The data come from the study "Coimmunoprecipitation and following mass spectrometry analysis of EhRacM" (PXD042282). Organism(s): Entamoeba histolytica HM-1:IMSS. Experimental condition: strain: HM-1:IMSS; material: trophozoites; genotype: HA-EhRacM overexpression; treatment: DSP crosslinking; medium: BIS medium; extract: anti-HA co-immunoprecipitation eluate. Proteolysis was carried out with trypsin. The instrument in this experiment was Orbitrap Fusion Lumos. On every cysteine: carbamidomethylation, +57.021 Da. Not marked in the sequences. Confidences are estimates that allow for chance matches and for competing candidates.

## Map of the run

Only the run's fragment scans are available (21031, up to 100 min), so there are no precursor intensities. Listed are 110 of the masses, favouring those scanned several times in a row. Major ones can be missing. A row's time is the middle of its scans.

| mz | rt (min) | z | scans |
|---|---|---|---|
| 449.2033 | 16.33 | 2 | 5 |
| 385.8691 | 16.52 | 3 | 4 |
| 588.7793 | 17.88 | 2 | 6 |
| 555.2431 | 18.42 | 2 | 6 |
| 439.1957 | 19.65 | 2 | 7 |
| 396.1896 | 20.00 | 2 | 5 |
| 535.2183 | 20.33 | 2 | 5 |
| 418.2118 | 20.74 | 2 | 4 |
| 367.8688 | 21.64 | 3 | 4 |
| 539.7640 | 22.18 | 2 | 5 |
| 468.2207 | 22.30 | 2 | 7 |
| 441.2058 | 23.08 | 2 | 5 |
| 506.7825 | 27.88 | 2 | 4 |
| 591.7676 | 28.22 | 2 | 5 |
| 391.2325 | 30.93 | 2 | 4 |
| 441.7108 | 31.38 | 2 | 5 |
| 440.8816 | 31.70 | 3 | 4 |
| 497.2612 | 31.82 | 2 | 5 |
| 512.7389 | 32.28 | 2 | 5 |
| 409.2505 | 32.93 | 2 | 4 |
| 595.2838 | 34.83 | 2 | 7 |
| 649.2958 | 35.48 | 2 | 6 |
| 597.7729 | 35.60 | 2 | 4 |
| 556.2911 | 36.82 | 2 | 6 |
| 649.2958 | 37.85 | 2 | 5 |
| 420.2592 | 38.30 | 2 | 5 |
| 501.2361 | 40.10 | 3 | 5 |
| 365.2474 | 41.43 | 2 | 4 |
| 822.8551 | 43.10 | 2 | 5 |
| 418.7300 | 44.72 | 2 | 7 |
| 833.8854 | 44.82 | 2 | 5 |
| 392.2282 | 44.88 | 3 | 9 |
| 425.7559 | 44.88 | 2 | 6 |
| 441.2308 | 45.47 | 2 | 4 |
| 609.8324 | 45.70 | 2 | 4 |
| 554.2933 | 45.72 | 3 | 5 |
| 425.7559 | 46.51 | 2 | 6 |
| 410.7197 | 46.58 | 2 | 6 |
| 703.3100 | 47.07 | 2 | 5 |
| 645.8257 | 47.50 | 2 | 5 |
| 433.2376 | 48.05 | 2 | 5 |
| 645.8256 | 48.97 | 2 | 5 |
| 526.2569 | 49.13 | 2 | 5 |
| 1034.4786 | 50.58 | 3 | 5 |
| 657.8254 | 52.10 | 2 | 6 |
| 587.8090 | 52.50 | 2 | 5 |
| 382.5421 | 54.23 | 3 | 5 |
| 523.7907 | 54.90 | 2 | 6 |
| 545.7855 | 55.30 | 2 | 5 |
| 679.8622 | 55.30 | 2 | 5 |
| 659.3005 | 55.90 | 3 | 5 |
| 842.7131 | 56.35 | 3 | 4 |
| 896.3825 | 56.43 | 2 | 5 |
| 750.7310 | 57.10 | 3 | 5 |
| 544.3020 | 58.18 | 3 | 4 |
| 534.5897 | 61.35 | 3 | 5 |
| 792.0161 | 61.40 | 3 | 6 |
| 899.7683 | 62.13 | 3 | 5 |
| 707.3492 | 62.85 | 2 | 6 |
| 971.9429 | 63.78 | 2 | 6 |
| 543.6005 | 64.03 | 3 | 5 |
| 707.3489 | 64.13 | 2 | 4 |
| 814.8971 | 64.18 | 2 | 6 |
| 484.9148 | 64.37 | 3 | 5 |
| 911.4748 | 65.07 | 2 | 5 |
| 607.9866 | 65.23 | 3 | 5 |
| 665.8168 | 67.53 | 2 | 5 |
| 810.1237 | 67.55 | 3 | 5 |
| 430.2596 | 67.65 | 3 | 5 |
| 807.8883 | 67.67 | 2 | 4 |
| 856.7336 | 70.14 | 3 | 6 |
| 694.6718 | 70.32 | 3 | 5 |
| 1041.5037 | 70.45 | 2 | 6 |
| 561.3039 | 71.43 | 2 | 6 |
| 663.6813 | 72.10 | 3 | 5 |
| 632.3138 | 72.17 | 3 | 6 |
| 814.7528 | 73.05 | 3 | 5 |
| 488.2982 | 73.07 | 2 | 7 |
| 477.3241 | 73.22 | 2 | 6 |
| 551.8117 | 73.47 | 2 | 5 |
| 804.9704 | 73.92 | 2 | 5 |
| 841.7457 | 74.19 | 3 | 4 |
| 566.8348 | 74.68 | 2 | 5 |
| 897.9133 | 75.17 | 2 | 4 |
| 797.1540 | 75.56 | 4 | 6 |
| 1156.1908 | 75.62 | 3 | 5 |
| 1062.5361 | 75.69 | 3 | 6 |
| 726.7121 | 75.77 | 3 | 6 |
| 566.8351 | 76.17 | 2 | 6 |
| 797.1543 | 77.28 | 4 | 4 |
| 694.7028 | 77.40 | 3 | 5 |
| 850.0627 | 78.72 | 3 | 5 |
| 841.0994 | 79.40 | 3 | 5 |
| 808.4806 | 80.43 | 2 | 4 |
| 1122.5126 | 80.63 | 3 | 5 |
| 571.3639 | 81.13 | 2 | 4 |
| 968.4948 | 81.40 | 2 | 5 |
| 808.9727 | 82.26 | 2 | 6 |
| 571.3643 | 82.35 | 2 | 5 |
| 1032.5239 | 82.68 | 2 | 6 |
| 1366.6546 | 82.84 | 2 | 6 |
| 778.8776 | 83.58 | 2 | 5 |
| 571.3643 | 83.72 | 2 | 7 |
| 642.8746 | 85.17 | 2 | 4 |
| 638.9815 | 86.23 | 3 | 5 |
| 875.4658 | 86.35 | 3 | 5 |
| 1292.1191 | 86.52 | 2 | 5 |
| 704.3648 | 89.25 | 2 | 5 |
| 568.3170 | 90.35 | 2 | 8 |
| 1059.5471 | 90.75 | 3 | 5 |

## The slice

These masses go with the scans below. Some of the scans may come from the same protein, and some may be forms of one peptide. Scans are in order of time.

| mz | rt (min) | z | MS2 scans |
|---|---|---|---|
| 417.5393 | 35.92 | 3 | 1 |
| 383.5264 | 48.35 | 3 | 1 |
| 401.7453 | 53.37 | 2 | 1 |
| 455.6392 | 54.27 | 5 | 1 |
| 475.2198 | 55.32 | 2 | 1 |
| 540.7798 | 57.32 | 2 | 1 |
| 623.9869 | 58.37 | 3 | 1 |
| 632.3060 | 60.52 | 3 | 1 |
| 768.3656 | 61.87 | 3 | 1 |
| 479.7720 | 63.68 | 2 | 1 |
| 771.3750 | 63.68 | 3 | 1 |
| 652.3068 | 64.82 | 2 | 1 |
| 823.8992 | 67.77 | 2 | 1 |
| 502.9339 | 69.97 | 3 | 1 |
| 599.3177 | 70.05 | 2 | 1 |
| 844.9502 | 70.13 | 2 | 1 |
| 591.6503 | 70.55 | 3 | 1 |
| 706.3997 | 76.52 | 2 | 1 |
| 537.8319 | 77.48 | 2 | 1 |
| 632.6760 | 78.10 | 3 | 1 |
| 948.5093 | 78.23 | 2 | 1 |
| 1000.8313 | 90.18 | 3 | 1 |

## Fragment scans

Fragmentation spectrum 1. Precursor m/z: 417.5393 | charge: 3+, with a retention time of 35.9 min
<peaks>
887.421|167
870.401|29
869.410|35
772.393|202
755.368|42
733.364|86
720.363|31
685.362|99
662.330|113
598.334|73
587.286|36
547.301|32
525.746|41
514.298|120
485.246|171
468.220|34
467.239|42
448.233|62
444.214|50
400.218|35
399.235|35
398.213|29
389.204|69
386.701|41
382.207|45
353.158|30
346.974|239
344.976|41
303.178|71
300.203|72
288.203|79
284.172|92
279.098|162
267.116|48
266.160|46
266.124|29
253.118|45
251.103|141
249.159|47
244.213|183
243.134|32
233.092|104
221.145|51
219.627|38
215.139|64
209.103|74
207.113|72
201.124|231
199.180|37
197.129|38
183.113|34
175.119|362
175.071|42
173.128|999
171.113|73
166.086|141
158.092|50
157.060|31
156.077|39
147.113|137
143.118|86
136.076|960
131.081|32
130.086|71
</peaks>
Fragment assignments: 147.113 (y1), 284.172 (y2), 398.213 (y3), 485.246 (y4), 598.334 (y5), 685.362 (y6), 772.393 (y7), 386.701 (y7++), 887.421 (y8), 444.214 (y8++), 525.746 (y9++), 201.124 (b2), 130.086 (y1-NH3), 266.160 (y2-H2O), 467.239 (y4-H2O), 468.220 (y4-NH3), 755.368 (y7-NH3), 869.410 (y8-H2O), 870.401 (y8-NH3), 183.113 (b2-H2O), 173.128 (a2), 157.060 (internal SS-H2O), 175.071 (internal SS), 251.103 (internal YD-CO), 279.098 (internal YD), 136.076 (imm. Y)
What it could be:
1. SLYDSSLSNHK: 0.99
Protein: Glucosamine-6-phosphate isomerase, putative (EHI_174640, C4LZK9)

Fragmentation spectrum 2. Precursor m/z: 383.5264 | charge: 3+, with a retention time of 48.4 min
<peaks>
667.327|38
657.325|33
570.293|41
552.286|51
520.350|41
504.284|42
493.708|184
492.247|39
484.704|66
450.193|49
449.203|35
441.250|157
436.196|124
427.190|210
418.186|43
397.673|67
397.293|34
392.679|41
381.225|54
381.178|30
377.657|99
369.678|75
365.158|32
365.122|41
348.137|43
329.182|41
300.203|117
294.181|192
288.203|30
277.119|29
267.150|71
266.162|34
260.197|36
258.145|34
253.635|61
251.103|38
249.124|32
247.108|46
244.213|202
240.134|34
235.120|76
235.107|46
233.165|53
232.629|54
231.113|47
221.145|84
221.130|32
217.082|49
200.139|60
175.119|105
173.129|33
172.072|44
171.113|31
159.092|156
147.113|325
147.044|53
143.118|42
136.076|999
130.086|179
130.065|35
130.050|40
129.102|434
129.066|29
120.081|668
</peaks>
Fragment assignments: 147.113 (y1), 294.181 (y2), 441.250 (y3), 221.130 (y3++), 570.293 (y4), 657.325 (y5), 200.139 (b2), 329.182 (b3), 492.247 (b4), 129.102 (y1-H2O), 130.086 (y1-NH3), 552.286 (y4-H2O), 217.082 (internal SE), 240.134 (internal KE-H2O), 249.124 (internal EF-CO), 251.103 (internal YS), 258.145 (internal KE), 277.119 (internal EF), 120.081 (imm. F), 136.076 (imm. Y)
What it could be:
1. AKEYSEFFK: 0.99
Protein: Glucosamine-6-phosphate isomerase, putative (EHI_174640, C4LZK9)

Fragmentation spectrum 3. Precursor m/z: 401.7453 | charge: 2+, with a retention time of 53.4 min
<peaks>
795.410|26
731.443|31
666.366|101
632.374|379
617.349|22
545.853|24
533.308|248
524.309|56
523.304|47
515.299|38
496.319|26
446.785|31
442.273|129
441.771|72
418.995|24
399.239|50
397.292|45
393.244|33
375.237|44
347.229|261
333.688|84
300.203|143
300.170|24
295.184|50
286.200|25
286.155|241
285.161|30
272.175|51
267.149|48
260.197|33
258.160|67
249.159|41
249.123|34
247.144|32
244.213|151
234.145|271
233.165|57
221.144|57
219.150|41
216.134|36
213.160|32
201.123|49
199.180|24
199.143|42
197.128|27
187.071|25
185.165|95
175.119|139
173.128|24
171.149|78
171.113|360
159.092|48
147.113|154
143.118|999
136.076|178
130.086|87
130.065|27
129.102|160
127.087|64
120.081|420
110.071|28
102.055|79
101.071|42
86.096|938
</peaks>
Fragment assignments: 147.113 (y1), 234.145 (y2), 347.229 (y3), 533.308 (y4), 632.374 (y5), 731.443 (y6), 171.113 (b2), 129.102 (y1-H2O), 130.086 (y1-NH3), 216.134 (y2-H2O), 515.299 (y4-H2O), 143.118 (a2), 171.149 (internal VV-CO), 173.128 (internal LS-CO), 199.143 (internal VV), 201.123 (internal LS), 258.160 (internal VW-CO), 272.175 (internal WL-CO), 286.155 (internal VW), 300.170 (internal WL), 399.239 (internal VWL), 86.096 (imm. L/I), 159.092 (imm. W)
What it could be:
1. AVVWLSK: 0.99
Protein: Glucosamine-6-phosphate isomerase, putative (EHI_174640, C4LZK9)

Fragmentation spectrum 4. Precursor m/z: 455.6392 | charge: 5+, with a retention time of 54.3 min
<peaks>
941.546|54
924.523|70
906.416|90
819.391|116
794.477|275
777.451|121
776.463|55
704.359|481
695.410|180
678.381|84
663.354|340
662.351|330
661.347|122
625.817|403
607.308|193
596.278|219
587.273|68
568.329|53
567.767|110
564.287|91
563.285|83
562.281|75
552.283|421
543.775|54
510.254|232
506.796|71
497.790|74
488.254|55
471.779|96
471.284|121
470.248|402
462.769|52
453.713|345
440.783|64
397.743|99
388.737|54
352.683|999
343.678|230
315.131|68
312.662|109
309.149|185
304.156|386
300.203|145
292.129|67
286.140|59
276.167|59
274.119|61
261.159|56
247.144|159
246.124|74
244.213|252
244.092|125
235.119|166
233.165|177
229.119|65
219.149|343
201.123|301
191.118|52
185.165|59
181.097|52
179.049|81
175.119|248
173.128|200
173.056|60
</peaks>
Fragment assignments: 175.119 (y1), 470.248 (y4), 607.308 (y5), 304.156 (y5++), 704.359 (y6), 352.683 (y6++), 819.391 (y7), 906.416 (y8), 453.713 (y8++), 510.254 (y9++), 567.767 (y10++), 596.278 (y11++), 695.410 (b6), 794.477 (b7), 397.743 (b7++), 941.546 (b8), 506.796 (b9++), 343.678 (y6-H2O++), 587.273 (y11-H2O++), 678.381 (b6-NH3), 776.463 (b7-H2O), 777.451 (b7-NH3), 388.737 (b7-H2O++), 924.523 (b8-NH3), 497.790 (b9-H2O++), 173.056 (internal GD), 173.128 (internal LS-CO), 201.123 (internal LS), 219.149 (internal VF-CO), 229.119 (internal DL), 235.119 (internal PH), 244.092 (internal AGD), 247.144 (internal VF), 286.140 (internal GDL), 315.131 (internal AAGD)
What it could be:
1. QVKPEIVFAAGDLSDPHGTHR: 0.99
Protein: Glucosamine-6-phosphate isomerase, putative (EHI_174640, C4LZK9)

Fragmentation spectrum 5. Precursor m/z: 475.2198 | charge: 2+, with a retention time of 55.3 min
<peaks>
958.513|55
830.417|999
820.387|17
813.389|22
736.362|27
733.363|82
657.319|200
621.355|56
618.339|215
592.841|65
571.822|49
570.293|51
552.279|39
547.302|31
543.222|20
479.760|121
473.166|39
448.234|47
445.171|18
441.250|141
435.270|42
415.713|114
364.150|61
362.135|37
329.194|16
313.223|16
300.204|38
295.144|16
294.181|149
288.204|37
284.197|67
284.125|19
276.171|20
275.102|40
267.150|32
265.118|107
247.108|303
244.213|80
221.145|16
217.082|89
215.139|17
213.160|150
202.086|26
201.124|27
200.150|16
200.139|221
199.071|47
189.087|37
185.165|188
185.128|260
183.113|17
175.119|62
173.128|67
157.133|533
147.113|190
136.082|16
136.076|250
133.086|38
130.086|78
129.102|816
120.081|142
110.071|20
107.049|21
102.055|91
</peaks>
Compared with scan 2, the neutral mass is about 199.13 Da lighter. Recurring here: scan 2's y1, y2, y3, y4 and y5.
Fragment assignments: 147.113 (y1), 294.181 (y2), 441.250 (y3), 570.293 (y4), 657.319 (y5), 820.387 (y6), 129.102 (y1-H2O), 130.086 (y1-NH3), 276.171 (y2-H2O), 552.279 (y4-H2O), 275.102 (b2-H2O), 362.135 (b3-H2O), 102.055 (a1), 265.118 (a2), 364.150 (internal SEF), 120.081 (imm. F), 136.076 (imm. Y)
What it could be:
1. EYSEFFK: 0.99
Protein: Glucosamine-6-phosphate isomerase, putative (EHI_174640, C4LZK9)
Likely co-fragmented peptide: ALVLAKPDAVCIR (3+, m/z 475.95): 175.119 (y1), 185.128 (b2), 284.197 (b3), 288.204 (y2), 448.234 (y3), 547.302 (y4), 618.339 (y5), 733.363 (y6), 830.417 (y7), 958.513 (y8)

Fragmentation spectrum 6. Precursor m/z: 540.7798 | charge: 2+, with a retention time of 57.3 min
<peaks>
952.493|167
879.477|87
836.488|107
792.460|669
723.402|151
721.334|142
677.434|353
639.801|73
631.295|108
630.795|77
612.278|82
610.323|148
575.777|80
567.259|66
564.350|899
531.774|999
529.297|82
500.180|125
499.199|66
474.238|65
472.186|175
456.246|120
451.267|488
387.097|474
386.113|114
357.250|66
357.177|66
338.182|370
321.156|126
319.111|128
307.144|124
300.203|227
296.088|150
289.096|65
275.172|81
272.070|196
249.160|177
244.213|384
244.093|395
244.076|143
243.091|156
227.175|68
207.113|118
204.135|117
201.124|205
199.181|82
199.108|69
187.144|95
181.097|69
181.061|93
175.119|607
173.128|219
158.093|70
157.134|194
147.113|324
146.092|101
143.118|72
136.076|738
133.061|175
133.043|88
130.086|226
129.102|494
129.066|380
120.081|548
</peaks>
Fragment assignments: 175.119 (y1), 338.182 (y2), 451.267 (y3), 564.350 (y4), 677.434 (y5), 792.460 (y6), 952.493 (y7), 289.096 (b2), 158.093 (y1-NH3), 321.156 (y2-NH3), 272.070 (b2-NH3), 386.113 (b3-H2O), 387.097 (b3-NH3), 499.199 (b4-H2O), 500.180 (b4-NH3), 612.278 (b5-H2O), 531.774 (precursor-H2O++), 199.181 (internal IL-CO), 227.175 (internal IL), 133.043 (imm. C(cam)), 136.076 (imm. Y)
What it could be:
1. QCDILLYR: 0.99
Protein: Glucosamine-6-phosphate isomerase, putative (EHI_174640, C4LZK9)

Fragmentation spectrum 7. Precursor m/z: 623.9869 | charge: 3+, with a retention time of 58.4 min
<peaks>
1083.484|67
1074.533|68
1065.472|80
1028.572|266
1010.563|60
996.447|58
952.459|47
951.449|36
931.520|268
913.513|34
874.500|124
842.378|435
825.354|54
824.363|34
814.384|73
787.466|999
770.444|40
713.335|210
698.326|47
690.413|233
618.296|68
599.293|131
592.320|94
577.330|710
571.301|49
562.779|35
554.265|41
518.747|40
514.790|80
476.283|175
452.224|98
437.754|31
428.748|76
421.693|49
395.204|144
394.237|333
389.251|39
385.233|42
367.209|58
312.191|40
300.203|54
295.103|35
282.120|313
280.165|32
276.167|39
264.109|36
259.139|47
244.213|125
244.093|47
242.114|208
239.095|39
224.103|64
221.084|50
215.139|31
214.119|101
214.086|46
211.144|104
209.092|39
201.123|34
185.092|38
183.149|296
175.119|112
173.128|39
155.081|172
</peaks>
Fragment assignments: 175.119 (y1), 276.167 (y2), 389.251 (y3), 476.283 (y4), 577.330 (y5), 690.413 (y6), 787.466 (y7), 394.237 (y7++), 874.500 (y8), 437.754 (y8++), 931.520 (y9), 1028.572 (y10), 514.790 (y10++), 282.120 (b3), 395.204 (b4), 452.224 (b5), 599.293 (b6), 713.335 (b7), 842.378 (b8), 421.693 (b8++), 996.447 (b10), 1083.484 (b11), 259.139 (y2-NH3), 280.165 (y5-H2O++), 770.444 (y7-NH3), 385.233 (y7-H2O++), 428.748 (y8-H2O++), 913.513 (y9-H2O), 1010.563 (y10-H2O), 264.109 (b3-H2O), 824.363 (b8-H2O), 825.354 (b8-NH3), 1065.472 (b11-H2O), 367.209 (a4), 571.301 (a6), 814.384 (a8), 155.081 (internal PG), 173.128 (internal SI-CO), 183.149 (internal PI-CO), 185.092 (internal SP), 201.123 (internal SI), 211.144 (internal PI), 215.139 (internal IT), 224.103 (internal PGS-H2O), 242.114 (internal PGS), 244.093 (internal NE), 312.191 (internal PIT)
What it could be:
1. SGHIGFNEPGSPITSITR: 0.99
Protein: Glucosamine-6-phosphate isomerase, putative (EHI_174640, C4LZK9)

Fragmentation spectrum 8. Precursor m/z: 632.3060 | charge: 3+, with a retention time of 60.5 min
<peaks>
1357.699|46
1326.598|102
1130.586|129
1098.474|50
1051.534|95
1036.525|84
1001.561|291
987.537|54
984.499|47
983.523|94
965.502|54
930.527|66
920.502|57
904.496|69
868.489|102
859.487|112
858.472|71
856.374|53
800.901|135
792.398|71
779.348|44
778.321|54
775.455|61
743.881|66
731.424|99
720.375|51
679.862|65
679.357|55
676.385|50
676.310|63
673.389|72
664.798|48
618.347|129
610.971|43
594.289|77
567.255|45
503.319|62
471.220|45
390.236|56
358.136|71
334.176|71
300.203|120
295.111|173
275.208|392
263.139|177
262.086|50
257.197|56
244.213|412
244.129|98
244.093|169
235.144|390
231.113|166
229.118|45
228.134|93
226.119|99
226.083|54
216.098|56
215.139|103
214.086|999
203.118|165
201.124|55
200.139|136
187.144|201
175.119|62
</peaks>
Fragment assignments: 275.208 (y2), 390.236 (y3), 503.319 (y4), 618.347 (y5), 731.424 (y6), 868.489 (y7), 983.523 (y8), 1130.586 (y9), 1357.699 (y11), 679.357 (y11++), 743.881 (y12++), 800.901 (y13++), 295.111 (b2), 257.197 (y2-H2O), 965.502 (y8-H2O), 792.398 (y13-NH3++), 231.113 (b2-CH4SO), 610.971 (precursor-CH4SO+++), 358.136 (internal NEN), 471.220 (internal NENL), 679.862 (y11++ 13C)
What it could be:
1. FM(ox)NENLFDHIDIDKK: 0.99
Protein: Glucosamine-6-phosphate isomerase, putative (EHI_174640, C4LZK9)
Likely co-fragmented peptide: YVAASVAQLVDK (2+, m/z 632.35): 263.139 (b2), 334.176 (b3), 673.389 (y6), 859.487 (y8), 930.527 (y9), 1001.561 (y10)

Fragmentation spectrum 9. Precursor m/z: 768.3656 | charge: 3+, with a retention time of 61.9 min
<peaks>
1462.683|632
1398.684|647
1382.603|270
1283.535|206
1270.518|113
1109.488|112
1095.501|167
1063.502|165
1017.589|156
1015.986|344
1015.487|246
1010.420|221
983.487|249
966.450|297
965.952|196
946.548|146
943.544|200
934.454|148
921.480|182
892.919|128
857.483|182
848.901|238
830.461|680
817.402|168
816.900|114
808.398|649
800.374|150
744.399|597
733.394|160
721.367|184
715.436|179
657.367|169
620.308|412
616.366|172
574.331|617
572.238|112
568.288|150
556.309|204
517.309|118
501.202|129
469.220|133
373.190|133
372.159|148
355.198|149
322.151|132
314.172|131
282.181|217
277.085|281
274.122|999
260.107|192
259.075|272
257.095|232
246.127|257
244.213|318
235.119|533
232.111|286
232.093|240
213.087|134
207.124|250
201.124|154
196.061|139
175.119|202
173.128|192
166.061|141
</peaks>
Fragment assignments: 175.119 (y1), 517.309 (y5), 574.331 (y6), 721.367 (y7), 808.398 (y8), 921.480 (y9), 568.288 (y11++), 1462.683 (y14), 800.374 (y15++), 848.901 (y16++), 965.952 (y18++), 1015.487 (y19++), 1095.501 (y20++), 274.122 (b2), 373.190 (b3), 1283.535 (b11), 1382.603 (b12), 657.367 (y7-CH4SO), 744.399 (y8-CH4SO), 857.483 (y9-CH4SO), 1398.684 (y14-CH4SO), 816.900 (y16-CH4SO++), 983.487 (y19-CH4SO++), 1063.502 (y20-CH4SO++), 246.127 (a2), 322.151 (internal SPH), 469.220 (internal FSPH), 817.402 (y16-CH4SO++ 13C), 966.450 (y18++ 13C), 1015.986 (y19++ 13C)
What it could be:
1. ICVFSPHPDDDVISM(ox)GGTIAR: 0.99
Protein: Glucosamine-6-phosphate isomerase, putative (EHI_174640, C4LZK9)

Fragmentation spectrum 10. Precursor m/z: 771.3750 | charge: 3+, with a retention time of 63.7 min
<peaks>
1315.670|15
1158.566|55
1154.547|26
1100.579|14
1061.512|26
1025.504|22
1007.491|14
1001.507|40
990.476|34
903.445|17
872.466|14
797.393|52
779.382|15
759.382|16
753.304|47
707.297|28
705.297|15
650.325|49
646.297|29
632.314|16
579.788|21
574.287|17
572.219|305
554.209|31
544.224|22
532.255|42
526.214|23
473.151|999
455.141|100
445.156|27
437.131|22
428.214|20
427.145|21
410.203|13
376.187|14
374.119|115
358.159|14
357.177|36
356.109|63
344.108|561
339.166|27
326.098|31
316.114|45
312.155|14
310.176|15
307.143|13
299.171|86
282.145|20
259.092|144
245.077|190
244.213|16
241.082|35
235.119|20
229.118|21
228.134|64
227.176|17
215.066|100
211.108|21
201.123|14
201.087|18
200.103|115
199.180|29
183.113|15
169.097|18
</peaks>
Fragment assignments: 310.176 (y2), 574.287 (y4), 903.445 (y7), 990.476 (y8), 1061.512 (y9), 1158.566 (y10), 579.788 (y10++), 235.119 (b2), 650.325 (b6), 797.393 (b7), 1025.504 (b9), 1154.547 (b10), 632.314 (b6-H2O), 779.382 (b7-H2O), 1007.491 (b9-H2O)
What it could be:
1. HPNTTVFIDEPASSELTYYK: 0.90
Protein: Glucosamine-6-phosphate isomerase, putative (EHI_174640, C4LZK9)
Likely co-fragmented peptide: LINTVELINPQCK (2+, m/z 771.42): 227.176 (b2), 307.143 (y2), 532.255 (y4), 646.297 (y5), 759.382 (y6), 872.466 (y7), 1001.507 (y8), 1100.579 (y9), 1315.670 (y11)

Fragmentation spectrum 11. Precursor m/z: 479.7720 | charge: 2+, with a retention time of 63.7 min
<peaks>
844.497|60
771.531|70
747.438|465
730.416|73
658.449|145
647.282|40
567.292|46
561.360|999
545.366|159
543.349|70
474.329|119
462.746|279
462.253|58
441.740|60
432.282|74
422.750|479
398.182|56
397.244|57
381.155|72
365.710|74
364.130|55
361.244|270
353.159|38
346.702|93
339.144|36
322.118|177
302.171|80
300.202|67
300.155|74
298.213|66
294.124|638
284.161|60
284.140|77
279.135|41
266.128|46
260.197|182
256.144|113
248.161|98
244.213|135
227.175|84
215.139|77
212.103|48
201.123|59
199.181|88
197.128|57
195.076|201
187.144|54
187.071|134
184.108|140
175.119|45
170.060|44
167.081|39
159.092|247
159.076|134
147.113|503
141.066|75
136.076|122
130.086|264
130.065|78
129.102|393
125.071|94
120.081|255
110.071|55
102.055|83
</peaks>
Fragment assignments: 147.113 (y1), 260.197 (y2), 361.244 (y3), 474.329 (y4), 561.360 (y5), 747.438 (y6), 844.497 (y7), 422.750 (y7++), 212.103 (b2), 398.182 (b3), 129.102 (y1-H2O), 130.086 (y1-NH3), 543.349 (y5-H2O), 730.416 (y6-NH3), 365.710 (y6-NH3++), 195.076 (b2-NH3), 381.155 (b3-NH3), 184.108 (a2), 187.144 (internal LT-CO), 197.128 (internal LT-H2O), 201.123 (internal SL), 215.139 (internal LT), 256.144 (internal PW-CO), 284.140 (internal PW), 284.161 (internal SLT-H2O), 302.171 (internal SLT), 159.092 (imm. W)
What it could be:
1. NPWSLTLK: 0.99
Protein: Glucosamine-6-phosphate isomerase, putative (EHI_174640, C4LZK9)

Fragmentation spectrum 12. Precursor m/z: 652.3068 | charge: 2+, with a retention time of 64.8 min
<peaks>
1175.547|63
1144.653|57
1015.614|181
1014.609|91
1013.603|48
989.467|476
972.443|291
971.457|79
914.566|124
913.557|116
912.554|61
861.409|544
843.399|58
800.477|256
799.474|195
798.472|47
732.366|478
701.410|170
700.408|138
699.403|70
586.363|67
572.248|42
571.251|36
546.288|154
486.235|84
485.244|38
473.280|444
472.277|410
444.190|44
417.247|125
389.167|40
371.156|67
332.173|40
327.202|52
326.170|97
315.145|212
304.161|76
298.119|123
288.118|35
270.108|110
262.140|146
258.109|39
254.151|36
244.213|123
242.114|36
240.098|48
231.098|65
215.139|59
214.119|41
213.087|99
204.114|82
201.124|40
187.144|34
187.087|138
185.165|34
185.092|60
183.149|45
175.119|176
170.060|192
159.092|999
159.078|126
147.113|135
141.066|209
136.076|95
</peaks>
Fragment assignments: 175.119 (y1), 304.161 (y2), 417.247 (y3), 546.288 (y4), 732.366 (y5), 861.409 (y6), 989.467 (y7), 1175.547 (y8), 315.145 (b3), 572.248 (b5), 843.399 (y6-H2O), 971.457 (y7-H2O), 972.443 (y7-NH3), 486.235 (y7-H2O++), 240.098 (internal QE-H2O), 258.109 (internal QE), 444.190 (internal WQE), 159.092 (imm. W)
What it could be:
1. GAWQEWEIER: 0.99
Protein: Glucosamine-6-phosphate isomerase, putative (EHI_174640, C4LZK9)

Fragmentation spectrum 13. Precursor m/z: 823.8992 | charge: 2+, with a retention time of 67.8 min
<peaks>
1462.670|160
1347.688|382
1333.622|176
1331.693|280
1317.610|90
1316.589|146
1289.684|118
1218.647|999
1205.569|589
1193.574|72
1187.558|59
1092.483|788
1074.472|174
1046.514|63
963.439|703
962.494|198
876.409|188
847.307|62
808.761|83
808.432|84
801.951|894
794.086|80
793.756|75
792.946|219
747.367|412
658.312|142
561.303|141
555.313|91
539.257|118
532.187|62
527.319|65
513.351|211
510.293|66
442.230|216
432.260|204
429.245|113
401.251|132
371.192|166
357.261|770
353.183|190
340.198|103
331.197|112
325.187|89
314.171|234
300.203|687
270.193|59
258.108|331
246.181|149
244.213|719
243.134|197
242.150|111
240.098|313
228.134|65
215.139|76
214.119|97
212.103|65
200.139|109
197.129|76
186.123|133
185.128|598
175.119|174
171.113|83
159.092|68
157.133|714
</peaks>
Fragment assignments: 246.181 (y2), 432.260 (y3), 561.303 (y4), 747.367 (y6), 876.409 (y7), 963.439 (y8), 1092.483 (y9), 1205.569 (y10), 1333.622 (y11), 1462.670 (y12), 185.128 (b2), 314.171 (b3), 442.230 (b4), 555.313 (b5), 1074.472 (y9-H2O), 1187.558 (y10-H2O), 1316.589 (y11-NH3), 658.312 (y11-H2O++), 157.133 (a2), 527.319 (a5), 353.183 (internal LEQ-H2O), 371.192 (internal LEQ), 159.092 (imm. W)
What it could be:
1. ALEQLESEGEEWVK: 0.99
Protein: Glucosamine-6-phosphate isomerase, putative (EHI_174640, C4LZK9)

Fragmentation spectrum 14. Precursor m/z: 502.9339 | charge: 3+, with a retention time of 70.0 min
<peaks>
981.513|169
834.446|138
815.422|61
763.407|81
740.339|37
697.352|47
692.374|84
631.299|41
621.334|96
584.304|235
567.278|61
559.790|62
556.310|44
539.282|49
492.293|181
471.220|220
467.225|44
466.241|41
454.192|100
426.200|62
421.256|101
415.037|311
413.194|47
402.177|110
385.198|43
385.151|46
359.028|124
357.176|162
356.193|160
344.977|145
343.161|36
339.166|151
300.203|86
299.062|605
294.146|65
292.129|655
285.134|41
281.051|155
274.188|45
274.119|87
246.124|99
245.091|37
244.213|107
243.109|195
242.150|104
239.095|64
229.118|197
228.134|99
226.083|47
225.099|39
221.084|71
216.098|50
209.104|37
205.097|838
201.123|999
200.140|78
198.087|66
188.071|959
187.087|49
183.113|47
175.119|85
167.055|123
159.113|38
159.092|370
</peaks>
Fragment assignments: 175.119 (y1), 274.188 (y2), 421.256 (y3), 492.293 (y4), 621.334 (y5), 692.374 (y6), 763.407 (y7), 834.446 (y8), 981.513 (y9), 559.790 (y10++), 697.352 (y13++), 815.422 (b8)
What it could be:
1. LGFAHFAAAEAFVR: 0.90
Protein: Glucosamine-6-phosphate isomerase, putative (EHI_174640, C4LZK9)

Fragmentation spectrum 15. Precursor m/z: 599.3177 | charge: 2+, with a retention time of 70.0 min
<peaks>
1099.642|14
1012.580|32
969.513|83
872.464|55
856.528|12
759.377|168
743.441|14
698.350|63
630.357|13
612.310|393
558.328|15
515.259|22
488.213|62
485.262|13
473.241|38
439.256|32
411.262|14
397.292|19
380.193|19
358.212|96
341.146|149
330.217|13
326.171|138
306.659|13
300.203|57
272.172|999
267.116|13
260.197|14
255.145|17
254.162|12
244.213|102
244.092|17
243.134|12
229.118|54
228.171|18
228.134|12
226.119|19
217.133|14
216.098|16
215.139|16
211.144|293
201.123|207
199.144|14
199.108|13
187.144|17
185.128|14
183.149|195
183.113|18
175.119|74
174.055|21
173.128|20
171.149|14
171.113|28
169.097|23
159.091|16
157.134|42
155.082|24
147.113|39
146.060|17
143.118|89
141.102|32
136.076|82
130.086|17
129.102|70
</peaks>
Fragment assignments: 175.119 (y1), 272.172 (y2), 515.259 (y5), 612.310 (y6), 306.659 (y6++), 759.377 (y7), 380.193 (y7++), 872.464 (y8), 969.513 (y9), 485.262 (y9++), 229.118 (b2), 326.171 (b3), 439.256 (b4), 254.162 (y2-H2O), 255.145 (y2-NH3), 201.123 (a2), 411.262 (a4), 155.082 (internal PG), 183.149 (internal LP-CO), 211.144 (internal LP), 226.119 (internal PGA), 244.092 (internal GAD), 341.146 (internal PGAD), 358.212 (internal PLF)
What it could be:
1. DLPLFPGADPR: 0.99
Protein: Glucosamine-6-phosphate isomerase, putative (EHI_174640, C4LZK9)

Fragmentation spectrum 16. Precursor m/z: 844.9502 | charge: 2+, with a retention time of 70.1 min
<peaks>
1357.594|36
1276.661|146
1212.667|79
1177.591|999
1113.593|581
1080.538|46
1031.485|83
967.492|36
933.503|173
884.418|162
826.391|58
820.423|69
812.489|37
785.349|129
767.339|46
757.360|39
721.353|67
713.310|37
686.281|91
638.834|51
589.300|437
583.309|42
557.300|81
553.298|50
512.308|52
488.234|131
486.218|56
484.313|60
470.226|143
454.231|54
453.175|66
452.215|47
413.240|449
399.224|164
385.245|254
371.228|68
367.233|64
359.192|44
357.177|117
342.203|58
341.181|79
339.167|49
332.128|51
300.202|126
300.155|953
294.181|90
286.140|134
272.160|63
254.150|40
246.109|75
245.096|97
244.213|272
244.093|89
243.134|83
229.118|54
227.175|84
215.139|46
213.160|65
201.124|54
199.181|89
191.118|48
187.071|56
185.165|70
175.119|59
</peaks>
Fragment assignments: 294.181 (y2), 933.503 (y8), 1080.538 (y9), 1177.591 (y10), 589.300 (y10++), 1276.661 (y11), 638.834 (y11++), 187.071 (b2), 300.155 (b3), 413.240 (b4), 512.308 (b5), 1113.593 (y10-CH4SO), 557.300 (y10-CH4SO++), 1212.667 (y11-CH4SO), 272.160 (a3), 385.245 (a4), 484.313 (a5), 185.165 (internal IV-CO), 199.181 (internal LI-CO), 201.124 (internal DL-CO), 213.160 (internal IV), 227.175 (internal LI), 229.118 (internal DL), 245.096 (internal PM(ox)), 332.128 (internal PM(ox)S), 339.167 (internal QEV-H2O), 342.203 (internal DLI), 357.177 (internal QEV), 454.231 (internal PQEV), 553.298 (internal PQEVV), 686.281 (internal PM(ox)SPQE)
What it could be:
1. ADLIVPM(ox)SPQEVVFK: 0.99
Protein: Glucosamine-6-phosphate isomerase, putative (EHI_174640, C4LZK9)

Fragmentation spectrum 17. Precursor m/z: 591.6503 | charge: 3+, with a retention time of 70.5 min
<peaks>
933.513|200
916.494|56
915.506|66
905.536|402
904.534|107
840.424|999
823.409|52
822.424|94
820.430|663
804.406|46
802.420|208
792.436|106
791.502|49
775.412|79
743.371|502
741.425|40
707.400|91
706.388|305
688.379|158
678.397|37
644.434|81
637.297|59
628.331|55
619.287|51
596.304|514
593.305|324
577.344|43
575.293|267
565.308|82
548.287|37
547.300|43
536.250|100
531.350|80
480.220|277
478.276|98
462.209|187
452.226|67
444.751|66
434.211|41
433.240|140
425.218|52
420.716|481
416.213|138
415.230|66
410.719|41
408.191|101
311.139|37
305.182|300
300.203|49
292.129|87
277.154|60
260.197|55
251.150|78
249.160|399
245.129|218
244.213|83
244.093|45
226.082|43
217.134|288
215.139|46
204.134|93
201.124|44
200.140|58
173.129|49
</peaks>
Fragment assignments: 204.134 (y2), 305.182 (y3), 433.240 (y4), 596.304 (y5), 743.371 (y6), 840.424 (y7), 420.716 (y7++), 244.093 (b2), 480.220 (b4), 593.305 (b5), 706.388 (b6), 820.430 (b7), 410.719 (b7++), 933.513 (b8), 415.230 (y4-H2O), 416.213 (y4-NH3), 226.082 (b2-H2O), 462.209 (b4-H2O), 575.293 (b5-H2O), 688.379 (b6-H2O), 802.420 (b7-H2O), 915.506 (b8-H2O), 916.494 (b8-NH3), 452.226 (a4), 565.308 (a5), 678.397 (a6), 792.436 (a7), 217.134 (internal PF-CO), 245.129 (internal PF), 251.150 (internal HL), 292.129 (internal YQ), 311.139 (internal FY), 408.191 (internal PFY), 478.276 (internal HLLN), 536.250 (internal PFYQ), 637.297 (internal PFYQT)
What it could be:
1. ENVHLLNLPFYQTGK: 0.99
Protein: Glucosamine-6-phosphate isomerase, putative (EHI_174640, C4LZK9)

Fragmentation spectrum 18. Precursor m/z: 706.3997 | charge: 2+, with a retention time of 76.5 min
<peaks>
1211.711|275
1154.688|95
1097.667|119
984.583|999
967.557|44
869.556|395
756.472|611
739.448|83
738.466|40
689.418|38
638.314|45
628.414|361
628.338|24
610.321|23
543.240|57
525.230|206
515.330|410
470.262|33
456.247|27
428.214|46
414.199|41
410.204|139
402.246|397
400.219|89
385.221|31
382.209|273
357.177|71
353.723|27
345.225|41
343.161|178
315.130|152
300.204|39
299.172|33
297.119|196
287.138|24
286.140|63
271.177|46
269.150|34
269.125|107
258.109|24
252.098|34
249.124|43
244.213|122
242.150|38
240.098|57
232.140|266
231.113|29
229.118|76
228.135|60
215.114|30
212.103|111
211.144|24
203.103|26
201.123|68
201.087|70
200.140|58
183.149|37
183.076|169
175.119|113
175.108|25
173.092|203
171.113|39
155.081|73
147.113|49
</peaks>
Fragment assignments: 175.119 (y1), 232.140 (y2), 345.225 (y3), 402.246 (y4), 515.330 (y5), 628.414 (y6), 756.472 (y7), 869.556 (y8), 984.583 (y9), 1097.667 (y10), 1154.688 (y11), 1211.711 (y12), 201.087 (b2), 258.109 (b3), 315.130 (b4), 428.214 (b5), 543.240 (b6), 215.114 (y2-NH3), 385.221 (y4-NH3), 739.448 (y7-NH3), 967.557 (y9-NH3), 183.076 (b2-H2O), 240.098 (b3-H2O), 297.119 (b4-H2O), 410.204 (b5-H2O), 525.230 (b6-H2O), 638.314 (b7-H2O), 173.092 (a2), 287.138 (a4), 400.219 (a5), 171.113 (internal GI), 201.123 (internal ID-CO), 228.135 (internal GGI), 229.118 (internal ID), 242.150 (internal IQ), 286.140 (internal GID), 299.172 (internal AGGI), 343.161 (internal GGID), 357.177 (internal DIQ), 470.262 (internal IDIQ)
What it could be:
1. EAGGIDIQILGIGR: 0.99
Protein: Glucosamine-6-phosphate isomerase, putative (EHI_174640, C4LZK9)

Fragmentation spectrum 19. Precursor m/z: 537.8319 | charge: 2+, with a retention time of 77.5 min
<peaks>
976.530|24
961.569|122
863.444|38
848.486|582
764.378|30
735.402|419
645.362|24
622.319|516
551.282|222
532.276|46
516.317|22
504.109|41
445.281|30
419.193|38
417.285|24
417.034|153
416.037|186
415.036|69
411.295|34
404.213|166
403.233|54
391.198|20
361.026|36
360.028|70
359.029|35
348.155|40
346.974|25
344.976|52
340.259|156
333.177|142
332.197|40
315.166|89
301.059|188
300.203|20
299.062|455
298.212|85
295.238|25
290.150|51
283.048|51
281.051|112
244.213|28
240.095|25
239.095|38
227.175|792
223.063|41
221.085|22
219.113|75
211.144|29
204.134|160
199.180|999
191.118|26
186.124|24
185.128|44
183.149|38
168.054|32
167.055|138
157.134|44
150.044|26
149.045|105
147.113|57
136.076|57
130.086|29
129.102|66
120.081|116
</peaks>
Fragment assignments: 147.113 (y1), 204.134 (y2), 333.177 (y3), 404.213 (y4), 551.282 (y5), 622.319 (y6), 735.402 (y7), 848.486 (y8), 961.569 (y9), 227.175 (b2), 340.259 (b3), 129.102 (y1-H2O), 130.086 (y1-NH3), 186.124 (y2-H2O), 315.166 (y3-H2O), 199.180 (a2), 157.134 (internal LA-CO), 185.128 (internal LA), 191.118 (internal AF-CO), 219.113 (internal AF), 290.150 (internal AFA), 298.212 (internal LLA), 332.197 (internal LAF), 348.155 (internal FAE), 403.233 (internal LAFA), 411.295 (internal LLLA), 419.193 (internal AFAE), 445.281 (internal LLAF), 120.081 (imm. F)
What it could be:
1. ILLLAFAEGK: 0.99
Protein: Glucosamine-6-phosphate isomerase, putative (EHI_174640, C4LZK9)

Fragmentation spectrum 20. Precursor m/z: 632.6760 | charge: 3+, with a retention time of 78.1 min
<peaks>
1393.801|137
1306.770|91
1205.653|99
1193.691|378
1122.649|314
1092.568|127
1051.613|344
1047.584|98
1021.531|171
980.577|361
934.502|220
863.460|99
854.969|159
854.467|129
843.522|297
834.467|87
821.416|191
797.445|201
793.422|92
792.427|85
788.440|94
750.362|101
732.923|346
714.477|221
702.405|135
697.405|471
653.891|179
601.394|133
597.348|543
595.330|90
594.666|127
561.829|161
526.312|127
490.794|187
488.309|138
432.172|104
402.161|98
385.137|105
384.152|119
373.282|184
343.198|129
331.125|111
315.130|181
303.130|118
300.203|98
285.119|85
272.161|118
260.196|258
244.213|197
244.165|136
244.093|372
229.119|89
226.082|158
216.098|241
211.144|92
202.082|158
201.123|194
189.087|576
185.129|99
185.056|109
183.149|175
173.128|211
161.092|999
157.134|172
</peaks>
Fragment assignments: 260.196 (y2), 373.282 (y3), 488.309 (y4), 601.394 (y5), 714.477 (y6), 843.522 (y7), 980.577 (y8), 490.794 (y8++), 1051.613 (y9), 526.312 (y9++), 1122.649 (y10), 561.829 (y10++), 1193.691 (y11), 597.348 (y11++), 1306.770 (y12), 653.891 (y12++), 1393.801 (y13), 697.405 (y13++), 732.923 (y14++), 797.445 (y15++), 854.467 (y16++), 189.087 (b2), 303.130 (b3), 432.172 (b4), 788.440 (y15-H2O++), 285.119 (b3-H2O), 161.092 (a2), 157.134 (internal IA-CO), 173.128 (internal SI-CO), 185.129 (internal IA), 201.123 (internal SI), 202.082 (internal SN), 216.098 (internal NE-CO), 226.082 (internal NE-H2O), 229.119 (internal ID), 244.093 (internal NE), 272.161 (internal ASI), 315.130 (internal NEA), 331.125 (internal SNE), 343.198 (internal ASIA), 402.161 (internal SNEA), 854.969 (y16++ 13C)
What it could be:
1. TSNEASIAAAHEIIDLIK: 0.99
Protein: Glucosamine-6-phosphate isomerase, putative (EHI_174640, C4LZK9)

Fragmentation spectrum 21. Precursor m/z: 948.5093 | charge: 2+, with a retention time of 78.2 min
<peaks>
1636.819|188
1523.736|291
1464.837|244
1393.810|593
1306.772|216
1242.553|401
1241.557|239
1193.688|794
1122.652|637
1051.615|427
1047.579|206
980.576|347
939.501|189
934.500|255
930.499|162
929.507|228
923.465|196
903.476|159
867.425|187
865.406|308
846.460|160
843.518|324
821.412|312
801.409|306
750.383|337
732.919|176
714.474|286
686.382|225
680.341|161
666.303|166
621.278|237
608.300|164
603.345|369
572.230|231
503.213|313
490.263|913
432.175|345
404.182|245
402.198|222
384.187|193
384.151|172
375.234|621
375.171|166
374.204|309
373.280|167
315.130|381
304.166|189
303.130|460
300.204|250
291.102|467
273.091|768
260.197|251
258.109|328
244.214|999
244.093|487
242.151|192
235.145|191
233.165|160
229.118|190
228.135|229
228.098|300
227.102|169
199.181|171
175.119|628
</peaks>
Same neutral mass as scan 20, in a different charge state and at about the same time. Shared peaks include that scan's y7, y8, y9, y10, y11, y12, y13 and y14++.
Fragment assignments: 260.197 (y2), 373.280 (y3), 714.474 (y6), 843.518 (y7), 980.576 (y8), 1051.615 (y9), 1122.652 (y10), 1193.688 (y11), 1306.772 (y12), 1393.810 (y13), 1464.837 (y14), 732.919 (y14++), 303.130 (b3), 432.175 (b4), 503.213 (b5), 1523.736 (b15), 1636.819 (b16), 572.230 (b6-H2O), 939.501 (precursor-H2O++), 315.130 (internal NEA)
What it could be:
1. TSNEASIAAAHEIIDLIK: 0.99
Protein: Glucosamine-6-phosphate isomerase, putative (EHI_174640, C4LZK9)

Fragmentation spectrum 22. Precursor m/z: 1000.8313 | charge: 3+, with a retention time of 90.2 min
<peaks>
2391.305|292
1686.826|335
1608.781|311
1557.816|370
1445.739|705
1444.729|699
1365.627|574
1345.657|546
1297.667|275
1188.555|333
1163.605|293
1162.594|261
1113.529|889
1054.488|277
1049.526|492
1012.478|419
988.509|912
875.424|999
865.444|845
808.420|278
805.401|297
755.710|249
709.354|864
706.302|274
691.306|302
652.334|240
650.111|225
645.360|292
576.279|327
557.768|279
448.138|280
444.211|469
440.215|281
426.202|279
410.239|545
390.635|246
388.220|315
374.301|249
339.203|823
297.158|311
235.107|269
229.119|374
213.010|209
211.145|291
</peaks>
Fragment assignments: 652.334 (y6), 709.354 (y7), 808.420 (y8), 865.444 (y9), 1012.478 (y10), 1113.529 (y11), 229.119 (b2), 444.211 (b5), 706.302 (b7), 1365.627 (b13), 388.220 (y4-CH4SO), 645.360 (y7-CH4SO), 1049.526 (y11-CH4SO), 426.202 (b5-H2O), 339.203 (internal PLQ), 410.239 (internal PLQA), 440.215 (internal ENVP)
What it could be:
1. LDASGDFFGLENVPLQAITM(ox)GVGSIM(ox)SAK: 0.90
Protein: Glucosamine-6-phosphate isomerase, putative (EHI_174640, C4LZK9)
Likely co-fragmented peptide: GASVEIVDEILALDNEWK (2+, m/z 1001.01): 576.279 (y4), 691.306 (y5), 875.424 (y7), 988.509 (y8), 1345.657 (y11), 1444.729 (y12), 1557.816 (y13)

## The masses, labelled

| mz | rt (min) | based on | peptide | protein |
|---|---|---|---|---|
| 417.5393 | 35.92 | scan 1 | SLYDSSLSNHK | Glucosamine-6-phosphate isomerase, putative (C4LZK9) |
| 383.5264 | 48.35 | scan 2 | AKEYSEFFK | Glucosamine-6-phosphate isomerase, putative (C4LZK9) |
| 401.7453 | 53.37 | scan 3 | AVVWLSK | Glucosamine-6-phosphate isomerase, putative (C4LZK9) |
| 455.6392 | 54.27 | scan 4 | QVKPEIVFAAGDLSDPHGTHR | Glucosamine-6-phosphate isomerase, putative (C4LZK9) |
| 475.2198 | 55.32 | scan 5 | EYSEFFK | Glucosamine-6-phosphate isomerase, putative (C4LZK9) |
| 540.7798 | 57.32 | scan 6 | QCDILLYR | Glucosamine-6-phosphate isomerase, putative (C4LZK9) |
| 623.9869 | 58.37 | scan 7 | SGHIGFNEPGSPITSITR | Glucosamine-6-phosphate isomerase, putative (C4LZK9) |
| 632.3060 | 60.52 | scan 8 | FM(ox)NENLFDHIDIDKK | Glucosamine-6-phosphate isomerase, putative (C4LZK9) |
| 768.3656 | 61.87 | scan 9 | ICVFSPHPDDDVISM(ox)GGTIAR | Glucosamine-6-phosphate isomerase, putative (C4LZK9) |
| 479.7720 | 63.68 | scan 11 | NPWSLTLK | Glucosamine-6-phosphate isomerase, putative (C4LZK9) |
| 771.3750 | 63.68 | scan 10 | HPNTTVFIDEPASSELTYYK | Glucosamine-6-phosphate isomerase, putative (C4LZK9) |
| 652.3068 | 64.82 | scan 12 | GAWQEWEIER | Glucosamine-6-phosphate isomerase, putative (C4LZK9) |
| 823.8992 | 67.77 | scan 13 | ALEQLESEGEEWVK | Glucosamine-6-phosphate isomerase, putative (C4LZK9) |
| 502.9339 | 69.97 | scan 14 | LGFAHFAAAEAFVR | Glucosamine-6-phosphate isomerase, putative (C4LZK9) |
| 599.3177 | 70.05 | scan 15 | DLPLFPGADPR | Glucosamine-6-phosphate isomerase, putative (C4LZK9) |
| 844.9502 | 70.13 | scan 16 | ADLIVPM(ox)SPQEVVFK | Glucosamine-6-phosphate isomerase, putative (C4LZK9) |
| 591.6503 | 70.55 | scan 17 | ENVHLLNLPFYQTGK | Glucosamine-6-phosphate isomerase, putative (C4LZK9) |
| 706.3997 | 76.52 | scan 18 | EAGGIDIQILGIGR | Glucosamine-6-phosphate isomerase, putative (C4LZK9) |
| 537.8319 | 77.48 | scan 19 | ILLLAFAEGK | Glucosamine-6-phosphate isomerase, putative (C4LZK9) |
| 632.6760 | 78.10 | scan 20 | TSNEASIAAAHEIIDLIK | Glucosamine-6-phosphate isomerase, putative (C4LZK9) |
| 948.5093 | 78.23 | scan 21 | TSNEASIAAAHEIIDLIK | Glucosamine-6-phosphate isomerase, putative (C4LZK9) |
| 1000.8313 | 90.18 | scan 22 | LDASGDFFGLENVPLQAITM(ox)GVGSIM(ox)SAK | Glucosamine-6-phosphate isomerase, putative (C4LZK9) |

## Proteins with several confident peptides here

- Scans 1, 2, 3, 4, 5, 6, 7, 8, 9, 10, 11, 12, 13, 14, 15, 16, 17, 18, 19, 20, 21 and 22: 21 peptides of Glucosamine-6-phosphate isomerase, putative (EHI_174640, C4LZK9). These scans cover residues 31-48, 107-121, 148-179, 189-217, 219-228, 252-279, 295-301, 373-383, 385-405, 455-463, 501-515, 535-555, 564-610, 622-632 and 652-665 of its 672 residues.